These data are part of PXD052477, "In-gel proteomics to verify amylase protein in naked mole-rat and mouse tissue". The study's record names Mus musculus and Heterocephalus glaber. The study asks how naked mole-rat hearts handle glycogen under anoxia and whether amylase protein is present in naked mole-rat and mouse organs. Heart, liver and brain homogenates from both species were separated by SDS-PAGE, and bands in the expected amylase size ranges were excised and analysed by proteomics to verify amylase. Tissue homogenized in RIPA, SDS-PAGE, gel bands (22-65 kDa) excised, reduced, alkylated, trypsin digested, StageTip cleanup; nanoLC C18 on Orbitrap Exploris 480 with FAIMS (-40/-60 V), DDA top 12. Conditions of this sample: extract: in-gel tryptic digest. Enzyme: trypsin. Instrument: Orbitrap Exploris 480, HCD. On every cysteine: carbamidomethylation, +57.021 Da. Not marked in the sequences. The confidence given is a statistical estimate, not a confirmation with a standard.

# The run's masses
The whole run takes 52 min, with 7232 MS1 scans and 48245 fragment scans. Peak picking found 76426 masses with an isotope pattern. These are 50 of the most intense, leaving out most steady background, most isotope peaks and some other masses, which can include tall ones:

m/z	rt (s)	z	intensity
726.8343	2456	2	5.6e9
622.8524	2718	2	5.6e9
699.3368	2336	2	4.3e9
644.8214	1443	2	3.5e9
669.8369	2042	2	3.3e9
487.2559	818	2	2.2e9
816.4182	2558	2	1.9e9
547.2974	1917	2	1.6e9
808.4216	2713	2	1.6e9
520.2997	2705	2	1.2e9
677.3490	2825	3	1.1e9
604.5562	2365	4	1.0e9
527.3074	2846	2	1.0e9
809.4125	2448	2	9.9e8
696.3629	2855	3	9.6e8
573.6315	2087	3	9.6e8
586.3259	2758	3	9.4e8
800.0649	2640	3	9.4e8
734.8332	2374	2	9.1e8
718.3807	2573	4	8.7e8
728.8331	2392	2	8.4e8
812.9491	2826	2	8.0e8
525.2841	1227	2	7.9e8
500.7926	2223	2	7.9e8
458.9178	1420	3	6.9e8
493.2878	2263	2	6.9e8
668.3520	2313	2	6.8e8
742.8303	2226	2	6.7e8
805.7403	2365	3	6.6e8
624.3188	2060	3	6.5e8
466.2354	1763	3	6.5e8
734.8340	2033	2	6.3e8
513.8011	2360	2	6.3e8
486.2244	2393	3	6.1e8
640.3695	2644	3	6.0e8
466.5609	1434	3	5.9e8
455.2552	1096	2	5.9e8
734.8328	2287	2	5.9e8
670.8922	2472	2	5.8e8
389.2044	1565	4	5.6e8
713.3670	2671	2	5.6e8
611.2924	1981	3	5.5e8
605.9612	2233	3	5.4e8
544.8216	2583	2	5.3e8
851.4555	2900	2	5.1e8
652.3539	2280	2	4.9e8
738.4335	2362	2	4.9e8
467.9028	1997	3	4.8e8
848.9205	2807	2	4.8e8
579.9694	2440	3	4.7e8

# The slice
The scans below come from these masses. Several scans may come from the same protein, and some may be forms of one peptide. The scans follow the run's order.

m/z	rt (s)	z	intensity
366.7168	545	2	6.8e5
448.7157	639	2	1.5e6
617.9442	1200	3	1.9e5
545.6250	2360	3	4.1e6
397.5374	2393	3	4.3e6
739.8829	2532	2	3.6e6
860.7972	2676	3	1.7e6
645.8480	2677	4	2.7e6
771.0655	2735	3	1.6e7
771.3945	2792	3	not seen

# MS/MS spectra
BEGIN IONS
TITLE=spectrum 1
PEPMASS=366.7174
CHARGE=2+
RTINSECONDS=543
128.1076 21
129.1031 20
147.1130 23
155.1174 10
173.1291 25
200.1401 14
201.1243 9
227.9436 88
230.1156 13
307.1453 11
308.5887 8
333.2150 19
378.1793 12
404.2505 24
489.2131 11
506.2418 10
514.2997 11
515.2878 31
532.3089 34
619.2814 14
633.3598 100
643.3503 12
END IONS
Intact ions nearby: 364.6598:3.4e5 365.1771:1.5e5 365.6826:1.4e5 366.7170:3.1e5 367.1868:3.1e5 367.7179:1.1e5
Peptide: VTQASVK (confidence 99%)
From: Tubby protein (Tub, P50586, Mus musculus) (or a close relative)
Marked peaks: 147.1130 is y1, 333.2150 is y3, 404.2505 is y4, 532.3089 is y5, 633.3598 is y6, 201.1243 is b2, 129.1031 is y1-H2O, 514.2997 is y5-H2O, 515.2878 is y5-NH3, 173.1291 is a2, 230.1156 is int. TQ

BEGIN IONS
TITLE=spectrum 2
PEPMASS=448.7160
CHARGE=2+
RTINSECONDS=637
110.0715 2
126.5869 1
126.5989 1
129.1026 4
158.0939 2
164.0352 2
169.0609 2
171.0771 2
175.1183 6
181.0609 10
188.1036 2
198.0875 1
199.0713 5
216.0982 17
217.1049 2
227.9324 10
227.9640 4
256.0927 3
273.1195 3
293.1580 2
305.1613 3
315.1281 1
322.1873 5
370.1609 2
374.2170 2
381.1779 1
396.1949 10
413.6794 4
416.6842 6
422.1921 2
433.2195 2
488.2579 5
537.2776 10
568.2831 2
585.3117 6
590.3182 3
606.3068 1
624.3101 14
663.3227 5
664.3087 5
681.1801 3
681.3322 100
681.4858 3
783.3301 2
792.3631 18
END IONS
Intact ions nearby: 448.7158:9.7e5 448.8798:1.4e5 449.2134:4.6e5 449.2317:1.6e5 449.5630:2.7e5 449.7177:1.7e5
Peptide: SQGSSQFR (confidence 99%)
From: Serine/threonine-protein phosphatase 2A 56 kDa regulatory subunit alpha isoform (Ppp2r5a, Q6PD03, Mus musculus)
Marked peaks: 175.1183 is y1, 322.1873 is y2, 537.2776 is y4, 624.3101 is y5, 681.3322 is y6, 216.0982 is b2, 273.1195 is b3, 158.0939 is y1-NH3, 305.1613 is y2-NH3, 433.2195 is y3-NH3, 663.3227 is y6-H2O, 664.3087 is y6-NH3, 792.3631 is y7-NH3, 396.1949 is y7-H2O²⁺, 198.0875 is b2-H2O, 199.0713 is b2-NH3, 256.0927 is b3-NH3, 188.1036 is a2

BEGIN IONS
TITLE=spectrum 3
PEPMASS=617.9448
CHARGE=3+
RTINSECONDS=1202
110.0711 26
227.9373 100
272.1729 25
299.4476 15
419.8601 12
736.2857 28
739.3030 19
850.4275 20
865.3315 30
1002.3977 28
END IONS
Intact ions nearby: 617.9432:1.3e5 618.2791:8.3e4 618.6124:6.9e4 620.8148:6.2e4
Peptide: N(deam)GRYEDEHPSYQEVK (confidence 80%)
From: Leucine-rich repeat-containing protein 7 (Lrrc7, Q80TE7, Mus musculus), if the peptide is right
Marked peaks: 850.4275 is y7, 736.2857 is b6, 865.3315 is b7, 1002.3977 is b8, 739.3030 is b12²⁺, 110.0711 is immonium H

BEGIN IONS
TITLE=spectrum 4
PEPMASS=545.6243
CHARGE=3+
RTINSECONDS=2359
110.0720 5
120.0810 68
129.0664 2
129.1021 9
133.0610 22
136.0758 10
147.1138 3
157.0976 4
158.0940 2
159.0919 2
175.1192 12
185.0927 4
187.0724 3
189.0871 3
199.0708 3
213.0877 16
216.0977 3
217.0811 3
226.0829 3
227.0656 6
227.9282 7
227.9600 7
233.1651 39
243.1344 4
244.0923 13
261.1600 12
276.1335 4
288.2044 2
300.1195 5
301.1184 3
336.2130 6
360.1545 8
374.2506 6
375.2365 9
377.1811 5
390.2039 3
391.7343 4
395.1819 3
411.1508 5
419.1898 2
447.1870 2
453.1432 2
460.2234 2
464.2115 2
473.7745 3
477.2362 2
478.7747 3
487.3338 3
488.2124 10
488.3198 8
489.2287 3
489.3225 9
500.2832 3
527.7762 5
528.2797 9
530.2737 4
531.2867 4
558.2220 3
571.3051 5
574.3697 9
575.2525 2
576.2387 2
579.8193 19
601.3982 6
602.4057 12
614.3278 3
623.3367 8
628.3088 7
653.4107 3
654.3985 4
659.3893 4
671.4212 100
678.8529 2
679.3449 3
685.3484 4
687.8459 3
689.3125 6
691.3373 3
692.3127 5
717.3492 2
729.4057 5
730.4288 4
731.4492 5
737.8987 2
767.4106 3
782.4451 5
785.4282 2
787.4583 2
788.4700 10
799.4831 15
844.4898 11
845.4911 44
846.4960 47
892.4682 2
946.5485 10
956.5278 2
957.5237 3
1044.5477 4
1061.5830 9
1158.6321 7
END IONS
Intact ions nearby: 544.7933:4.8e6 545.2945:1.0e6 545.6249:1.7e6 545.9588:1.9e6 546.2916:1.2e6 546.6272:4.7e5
Peptide: FLESPDFQPSIAKR (confidence 99%)
From: Serine/threonine-protein phosphatase 2A 56 kDa regulatory subunit alpha isoform (Ppp2r5a, Q6PD03, Mus musculus)
Marked peaks: 175.1192 is y1, 374.2506 is y3, 487.3338 is y4, 574.3697 is y5, 671.4212 is y6, 336.2130 is y6²⁺, 799.4831 is y7, 946.5485 is y8, 473.7745 is y8²⁺, 1061.5830 is y9, 531.2867 is y9²⁺, 1158.6321 is y10, 579.8193 is y10²⁺, 623.3367 is y11²⁺, 687.8459 is y12²⁺, 261.1600 is b2, 390.2039 is b3, 477.2362 is b4, 689.3125 is b6, 158.0940 is y1-NH3, 653.4107 is y6-H2O, 654.3985 is y6-NH3, 782.4451 is y7-NH3, 391.7343 is y7-NH3²⁺, 1044.5477 is y9-NH3, 571.3051 is y10-NH3²⁺, 614.3278 is y11-H2O²⁺, 678.8529 is y12-H2O²⁺, 679.3449 is y12-NH3²⁺, 233.1651 is a2, 157.0976 is int. SP-CO, 185.0927 is int. SP, 189.0871 is int. ES-CO, 199.0708 is int. ES-H2O, 213.0877 is int. PD, 217.0811 is int. ES, 243.1344 is int. LE, 276.1335 is int. FQ, 300.1195 is int. SPD, 360.1545 is int. PDF, 447.1870 is int. SPDF, 460.2234 is int. FQPS, 488.2124 is int. PDFQ, 120.0810 is immonium F

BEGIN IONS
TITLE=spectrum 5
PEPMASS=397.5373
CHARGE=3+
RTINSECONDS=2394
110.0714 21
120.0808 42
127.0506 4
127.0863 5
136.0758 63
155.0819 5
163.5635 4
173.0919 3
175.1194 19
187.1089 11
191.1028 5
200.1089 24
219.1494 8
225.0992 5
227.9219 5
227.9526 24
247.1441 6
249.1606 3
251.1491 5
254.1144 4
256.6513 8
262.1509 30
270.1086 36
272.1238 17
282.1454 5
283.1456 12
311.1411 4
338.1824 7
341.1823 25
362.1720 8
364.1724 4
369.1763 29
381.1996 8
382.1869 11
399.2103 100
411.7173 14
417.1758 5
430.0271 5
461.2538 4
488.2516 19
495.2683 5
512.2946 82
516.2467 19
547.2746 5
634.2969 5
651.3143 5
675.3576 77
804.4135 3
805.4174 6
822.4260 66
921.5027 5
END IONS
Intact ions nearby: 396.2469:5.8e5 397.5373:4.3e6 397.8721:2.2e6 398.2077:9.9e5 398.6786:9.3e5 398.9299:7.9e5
Peptide: MAVVDYIHSR (confidence 20%); MAVVDIYHSR (confidence 10%)
The peaks leave doubt about the order of one residue pair.
Marked peaks, assuming the first: 175.1194 is y1, 262.1509 is y2, 399.2103 is y3, 200.1089 is y3²⁺, 512.2946 is y4, 256.6513 is y4²⁺, 675.3576 is y5, 338.1824 is y5²⁺, 516.2467 is b5, 381.1996 is y3-H2O, 382.1869 is y3-NH3, 191.1028 is y3-H2O²⁺, 495.2683 is y4-NH3, 488.2516 is a5, 225.0992 is int. HS, 251.1491 is int. IH, 110.0714 is immonium H, 136.0758 is immonium Y

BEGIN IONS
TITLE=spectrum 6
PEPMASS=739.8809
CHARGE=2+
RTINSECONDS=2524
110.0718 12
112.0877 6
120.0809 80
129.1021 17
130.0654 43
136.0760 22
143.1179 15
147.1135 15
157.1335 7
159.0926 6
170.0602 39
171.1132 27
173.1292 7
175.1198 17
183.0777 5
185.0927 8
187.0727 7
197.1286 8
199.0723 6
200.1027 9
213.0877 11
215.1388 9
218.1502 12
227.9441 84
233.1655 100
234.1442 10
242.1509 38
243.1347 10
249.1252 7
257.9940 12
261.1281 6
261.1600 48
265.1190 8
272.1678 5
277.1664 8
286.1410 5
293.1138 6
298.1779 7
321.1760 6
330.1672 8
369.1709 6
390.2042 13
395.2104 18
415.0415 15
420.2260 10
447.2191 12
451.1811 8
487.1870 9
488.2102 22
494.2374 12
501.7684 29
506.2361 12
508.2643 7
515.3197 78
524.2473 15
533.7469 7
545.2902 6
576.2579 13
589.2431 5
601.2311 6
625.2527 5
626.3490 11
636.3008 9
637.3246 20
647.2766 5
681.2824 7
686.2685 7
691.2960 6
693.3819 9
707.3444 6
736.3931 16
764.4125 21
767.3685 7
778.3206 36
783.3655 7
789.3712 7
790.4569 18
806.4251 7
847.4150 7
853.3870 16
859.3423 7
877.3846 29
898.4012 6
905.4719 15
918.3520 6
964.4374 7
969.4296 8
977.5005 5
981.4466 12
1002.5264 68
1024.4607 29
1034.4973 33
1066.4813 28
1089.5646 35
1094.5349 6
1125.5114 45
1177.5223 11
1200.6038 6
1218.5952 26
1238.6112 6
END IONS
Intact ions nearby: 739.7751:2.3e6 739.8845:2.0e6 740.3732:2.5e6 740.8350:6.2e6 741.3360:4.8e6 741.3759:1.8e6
Against scan 4, this peptide measures about 156.10 Da lighter. The peaks in common include that scan's b2 and b3. Shifted by that mass: that scan's y3 to 218.1502 (y2 here), y6 to 515.3197 (y5 here), y8 to 790.4569 (y7 here), y9 to 905.4719 (y8 here), y10 to 1002.5264 (y9 here).
Peptide: FLESPDFQPSIAK (confidence 99%)
From: Serine/threonine-protein phosphatase 2A 56 kDa regulatory subunit alpha isoform (Ppp2r5a, Q6PD03, Mus musculus)
Marked peaks: 147.1135 is y1, 218.1502 is y2, 515.3197 is y5, 790.4569 is y7, 905.4719 is y8, 1002.5264 is y9, 501.7684 is y9²⁺, 1089.5646 is y10, 545.2902 is y10²⁺, 1218.5952 is y11, 261.1600 is b2, 390.2042 is b3, 964.4374 is b8, 129.1021 is y1-H2O, 626.3490 is y6-NH3, 1200.6038 is y11-H2O, 233.1655 is a2, 298.1779 is int. PSI, 330.1672 is int. LES, 120.0809 is immonium F
Probably mixed in: GLAITFVSDENDAK, 2+, precursor 740.37. Ions: 171.1132 is b2, 242.1509 is b3, 447.2191 is y4, 778.3206 is y7, 1024.4607 is y9, 1125.5114 is y10

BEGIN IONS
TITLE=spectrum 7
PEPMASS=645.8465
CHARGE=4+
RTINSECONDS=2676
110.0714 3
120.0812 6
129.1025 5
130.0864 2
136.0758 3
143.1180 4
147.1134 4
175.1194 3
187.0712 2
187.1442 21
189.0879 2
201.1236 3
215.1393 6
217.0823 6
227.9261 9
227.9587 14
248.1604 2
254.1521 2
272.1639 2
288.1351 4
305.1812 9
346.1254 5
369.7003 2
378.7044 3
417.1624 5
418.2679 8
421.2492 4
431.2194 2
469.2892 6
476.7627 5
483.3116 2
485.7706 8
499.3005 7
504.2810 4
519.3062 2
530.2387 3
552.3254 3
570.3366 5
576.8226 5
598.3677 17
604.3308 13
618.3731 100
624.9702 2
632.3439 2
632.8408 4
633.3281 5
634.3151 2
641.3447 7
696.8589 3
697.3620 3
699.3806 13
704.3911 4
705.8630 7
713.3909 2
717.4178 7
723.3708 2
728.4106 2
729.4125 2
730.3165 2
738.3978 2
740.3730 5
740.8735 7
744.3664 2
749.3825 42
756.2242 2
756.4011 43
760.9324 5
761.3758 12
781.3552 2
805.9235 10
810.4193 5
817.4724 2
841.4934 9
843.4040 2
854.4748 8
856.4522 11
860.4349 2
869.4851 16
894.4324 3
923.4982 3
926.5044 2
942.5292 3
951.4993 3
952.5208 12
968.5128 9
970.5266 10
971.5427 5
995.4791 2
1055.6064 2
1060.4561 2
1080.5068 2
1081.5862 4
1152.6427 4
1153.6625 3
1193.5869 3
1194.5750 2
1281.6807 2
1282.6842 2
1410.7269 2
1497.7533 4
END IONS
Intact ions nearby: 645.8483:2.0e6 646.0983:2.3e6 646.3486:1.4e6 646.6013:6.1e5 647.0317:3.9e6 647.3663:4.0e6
Peptide: IRAQTEGITISEEALNHLGEIGTK (confidence 99%)
From: RuvB-like helicase (Ruvbl1, G5BII2, Heterocephalus glaber)
Marked peaks: 147.1134 is y1, 248.1604 is y2, 305.1812 is y3, 418.2679 is y4, 604.3308 is y6, 717.4178 is y7, 854.4748 is y8, 968.5128 is y9, 1152.6427 is y11, 576.8226 is y11²⁺, 1281.6807 is y12, 641.3447 is y12²⁺, 1410.7269 is y13, 705.8630 is y13²⁺, 1497.7533 is y14, 749.3825 is y14²⁺, 805.9235 is y15²⁺, 856.4522 is y16²⁺, 469.2892 is b4, 570.3366 is b5, 699.3806 is b6, 756.4011 is b7, 378.7044 is b7²⁺, 869.4851 is b8, 970.5266 is b9, 485.7706 is b9²⁺, 129.1025 is y1-H2O, 130.0864 is y1-NH3, 201.1236 is y4-NH3²⁺, 951.4993 is y9-NH3, 632.3439 is y12-H2O²⁺, 696.8589 is y13-H2O²⁺, 740.3730 is y14-H2O²⁺, 740.8735 is y14-NH3²⁺, 552.3254 is b5-H2O, 738.3978 is b7-H2O, 369.7003 is b7-H2O²⁺, 952.5208 is b9-H2O, 476.7627 is b9-H2O²⁺, 728.4106 is a7, 841.4934 is a8, 187.0712 is int. EG, 187.1442 is int. IT-CO, 189.0879 is int. SE-CO, 215.1393 is int. IT, 217.0823 is int. SE, 346.1254 is int. SEE, 417.1624 is int. SEEA, 110.0714 is immonium H, 697.3620 is y13-H2O²⁺ iso1, 1282.6842 is y12 iso1

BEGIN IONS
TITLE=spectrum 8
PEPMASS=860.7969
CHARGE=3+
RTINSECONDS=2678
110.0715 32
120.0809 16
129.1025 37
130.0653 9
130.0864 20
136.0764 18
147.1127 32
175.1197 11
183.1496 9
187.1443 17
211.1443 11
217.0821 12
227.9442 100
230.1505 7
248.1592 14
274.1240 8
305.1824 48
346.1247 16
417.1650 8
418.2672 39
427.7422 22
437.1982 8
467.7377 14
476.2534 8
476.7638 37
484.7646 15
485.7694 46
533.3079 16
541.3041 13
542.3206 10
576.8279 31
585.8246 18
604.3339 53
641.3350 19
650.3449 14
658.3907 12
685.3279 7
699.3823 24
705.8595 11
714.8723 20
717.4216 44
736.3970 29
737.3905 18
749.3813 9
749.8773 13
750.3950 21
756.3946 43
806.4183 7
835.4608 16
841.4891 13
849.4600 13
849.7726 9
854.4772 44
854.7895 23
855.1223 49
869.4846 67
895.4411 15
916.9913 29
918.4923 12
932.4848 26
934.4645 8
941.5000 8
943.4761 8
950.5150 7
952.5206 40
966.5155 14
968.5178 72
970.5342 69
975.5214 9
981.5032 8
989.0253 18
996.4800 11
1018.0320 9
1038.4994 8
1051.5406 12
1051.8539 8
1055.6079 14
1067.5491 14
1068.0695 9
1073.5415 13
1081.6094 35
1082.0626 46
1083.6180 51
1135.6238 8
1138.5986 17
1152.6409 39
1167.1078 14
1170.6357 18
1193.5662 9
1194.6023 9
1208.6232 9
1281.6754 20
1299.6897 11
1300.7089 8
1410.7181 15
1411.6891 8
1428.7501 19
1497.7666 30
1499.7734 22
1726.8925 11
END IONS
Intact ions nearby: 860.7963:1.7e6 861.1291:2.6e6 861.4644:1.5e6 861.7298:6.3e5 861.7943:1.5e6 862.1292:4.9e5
Same neutral mass as scan 7, in a different charge state and at about the same time. Shared peaks include scan 7's y11, y11²⁺, y12, y12²⁺, y13, y13²⁺, y14 and y14²⁺.
Peptide: IRAQTEGITISEEALNHLGEIGTK (confidence 99%)
From: RuvB-like helicase (Ruvbl1, G5BII2, Heterocephalus glaber)
Marked peaks: 147.1127 is y1, 248.1592 is y2, 305.1824 is y3, 418.2672 is y4, 604.3339 is y6, 717.4216 is y7, 854.4772 is y8, 427.7422 is y8²⁺, 968.5178 is y9, 484.7646 is y9²⁺, 1081.6094 is y10, 541.3041 is y10²⁺, 1152.6409 is y11, 576.8279 is y11²⁺, 1281.6754 is y12, 641.3350 is y12²⁺, 1410.7181 is y13, 705.8595 is y13²⁺, 1497.7666 is y14, 749.3813 is y14²⁺, 941.5000 is y18²⁺, 699.3823 is b6, 756.3946 is b7, 869.4846 is b8, 970.5342 is b9, 485.7694 is b9²⁺, 1083.6180 is b10, 542.3206 is b10²⁺, 1170.6357 is b11, 585.8246 is b11²⁺, 1299.6897 is b12, 650.3449 is b12²⁺, 1428.7501 is b13, 714.8723 is b13²⁺, 1499.7734 is b14, 750.3950 is b14²⁺, 1726.8925 is b16, 932.4848 is b17²⁺, 989.0253 is b18²⁺, 1082.0626 is b20²⁺, 1138.5986 is b21²⁺, 1167.1078 is b22²⁺, 129.1025 is y1-H2O, 130.0864 is y1-NH3, 230.1505 is y2-H2O, 950.5150 is y9-H2O, 476.2534 is y9-NH3²⁺, 1135.6238 is y11-NH3, 952.5206 is b9-H2O, 476.7638 is b9-H2O²⁺, 533.3079 is b10-H2O²⁺, 1411.6891 is b13-NH3, 1073.5415 is b20-NH3²⁺, 1208.6232 is b23-H2O²⁺, 841.4891 is a8, 854.7895 is prec-H2O³⁺, 855.1223 is prec-NH3³⁺, 217.0821 is int. SE, 346.1247 is int. SEE, 417.1650 is int. SEEA, 110.0715 is immonium H, 749.8773 is y14²⁺ iso1

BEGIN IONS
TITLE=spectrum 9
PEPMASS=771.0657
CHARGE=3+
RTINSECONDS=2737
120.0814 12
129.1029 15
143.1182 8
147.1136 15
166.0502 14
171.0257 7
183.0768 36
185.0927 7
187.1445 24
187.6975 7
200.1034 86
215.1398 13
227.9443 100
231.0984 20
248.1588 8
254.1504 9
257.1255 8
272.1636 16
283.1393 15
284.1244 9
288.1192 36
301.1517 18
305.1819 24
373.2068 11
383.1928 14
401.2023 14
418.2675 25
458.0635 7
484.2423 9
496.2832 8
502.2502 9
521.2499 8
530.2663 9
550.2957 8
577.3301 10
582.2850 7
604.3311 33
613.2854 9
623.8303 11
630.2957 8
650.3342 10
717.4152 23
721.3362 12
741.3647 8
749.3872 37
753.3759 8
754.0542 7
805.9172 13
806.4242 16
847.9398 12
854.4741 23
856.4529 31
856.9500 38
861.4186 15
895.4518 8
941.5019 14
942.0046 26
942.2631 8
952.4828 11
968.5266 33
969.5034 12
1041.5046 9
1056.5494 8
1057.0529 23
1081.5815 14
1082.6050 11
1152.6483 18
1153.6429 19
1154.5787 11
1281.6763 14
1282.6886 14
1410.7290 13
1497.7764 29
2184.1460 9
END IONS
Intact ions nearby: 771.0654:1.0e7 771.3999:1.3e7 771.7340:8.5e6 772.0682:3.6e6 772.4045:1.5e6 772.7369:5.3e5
Compared with scan 7, this peptide measures about 269.18 Da lighter. Shared peaks include that scan's y9, y11, y12, y13, y14, y14²⁺, y15²⁺ and y16²⁺. Shifted by that mass: scan 7's b4 to 200.1034 (b2 here), b5 to 301.1517 (b3 here).
Peptide: AQTEGITISEEALNHLGEIGTK (confidence 99%)
From: RuvB-like helicase (Ruvbl1, G5BII2, Heterocephalus glaber)
Marked peaks: 147.1136 is y1, 248.1588 is y2, 305.1819 is y3, 418.2675 is y4, 604.3311 is y6, 717.4152 is y7, 854.4741 is y8, 968.5266 is y9, 1152.6483 is y11, 1281.6763 is y12, 1410.7290 is y13, 1497.7764 is y14, 749.3872 is y14²⁺, 805.9172 is y15²⁺, 856.4529 is y16²⁺, 941.5019 is y18²⁺, 1056.5494 is y20²⁺, 200.1034 is b2, 301.1517 is b3, 129.1029 is y1-H2O, 847.9398 is y16-NH3²⁺, 183.0768 is b2-NH3, 283.1393 is b3-H2O, 284.1244 is b3-NH3, 582.2850 is b6-H2O, 187.1445 is int. IT-CO, 215.1398 is int. IT, 231.0984 is int. TE, 254.1504 is int. GIT-H2O, 272.1636 is int. GIT, 288.1192 is int. TEG, 401.2023 is int. TEGI, 806.4242 is y15²⁺ iso1, 856.9500 is y16²⁺ iso1, 942.0046 is y18²⁺ iso1, 1153.6429 is y11 iso1, 1282.6886 is y12 iso1

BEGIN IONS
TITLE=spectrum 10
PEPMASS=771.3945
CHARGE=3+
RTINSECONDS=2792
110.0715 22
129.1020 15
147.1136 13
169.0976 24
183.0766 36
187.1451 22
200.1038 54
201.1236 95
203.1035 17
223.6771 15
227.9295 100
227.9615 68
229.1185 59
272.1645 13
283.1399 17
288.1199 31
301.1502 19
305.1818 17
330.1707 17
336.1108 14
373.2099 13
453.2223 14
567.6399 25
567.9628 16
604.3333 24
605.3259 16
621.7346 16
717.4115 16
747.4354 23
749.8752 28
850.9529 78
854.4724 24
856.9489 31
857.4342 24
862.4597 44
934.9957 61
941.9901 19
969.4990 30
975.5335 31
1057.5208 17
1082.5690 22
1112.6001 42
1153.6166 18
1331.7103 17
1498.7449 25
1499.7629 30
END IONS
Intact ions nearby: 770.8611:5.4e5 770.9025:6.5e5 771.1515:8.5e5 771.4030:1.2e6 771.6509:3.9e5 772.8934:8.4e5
Against scan 9, this peptide measures about 0.99 Da heavier. Recurring here: that scan's b2, b3, y1, y3, y6, y7 and y8. Shifted by that mass, divided by the ion's charge: scan 9's y9 to 969.4990, y11 to 1153.6166, y14 to 1498.7449, y14²⁺ to 749.8752, y16²⁺ to 856.9489.
Peptide: AQTEGITISEEALN(deam)HLGEIGTK (confidence 99%)
From: RuvB-like helicase (Ruvbl1, G5BII2, Heterocephalus glaber)
Marked peaks: 147.1136 is y1, 305.1818 is y3, 604.3333 is y6, 717.4115 is y7, 854.4724 is y8, 969.4990 is y9, 1082.5690 is y10, 1153.6166 is y11, 1498.7449 is y14, 749.8752 is y14²⁺, 856.9489 is y16²⁺, 941.9901 is y18²⁺, 200.1038 is b2, 301.1502 is b3, 129.1020 is y1-H2O, 201.1236 is y4-NH3²⁺, 183.0766 is b2-NH3, 283.1399 is b3-H2O, 288.1199 is int. TEG, 110.0715 is immonium H

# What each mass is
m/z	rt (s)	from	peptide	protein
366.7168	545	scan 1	VTQASVK	Tub (or a close relative)
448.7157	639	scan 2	SQGSSQFR	Ppp2r5a
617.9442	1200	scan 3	N(deam)GRYEDEHPSYQEVK (uncertain)	Lrrc7, if the peptide is right
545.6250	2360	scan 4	FLESPDFQPSIAKR	Ppp2r5a
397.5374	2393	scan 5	MAVVDYIHSR (only a guess)	-
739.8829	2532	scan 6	FLESPDFQPSIAK	Ppp2r5a
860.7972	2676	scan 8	IRAQTEGITISEEALNHLGEIGTK	Ruvbl1
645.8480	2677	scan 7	IRAQTEGITISEEALNHLGEIGTK	Ruvbl1
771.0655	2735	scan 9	AQTEGITISEEALNHLGEIGTK	Ruvbl1
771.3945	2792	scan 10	AQTEGITISEEALN(deam)HLGEIGTK	Ruvbl1

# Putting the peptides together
- Scans 2, 4 and 6: 3 peptides of Serine/threonine-protein phosphatase 2A 56 kDa regulatory subunit alpha isoform (Ppp2r5a, Q6PD03, Mus musculus). These scans cover residues 38-45 and 169-182 of its 486 residues.
- Scans 7, 8, 9 and 10: 2 peptides of RuvB-like helicase (Ruvbl1, G5BII2, Heterocephalus glaber). These scans cover residues 377-400 of its 456 residues.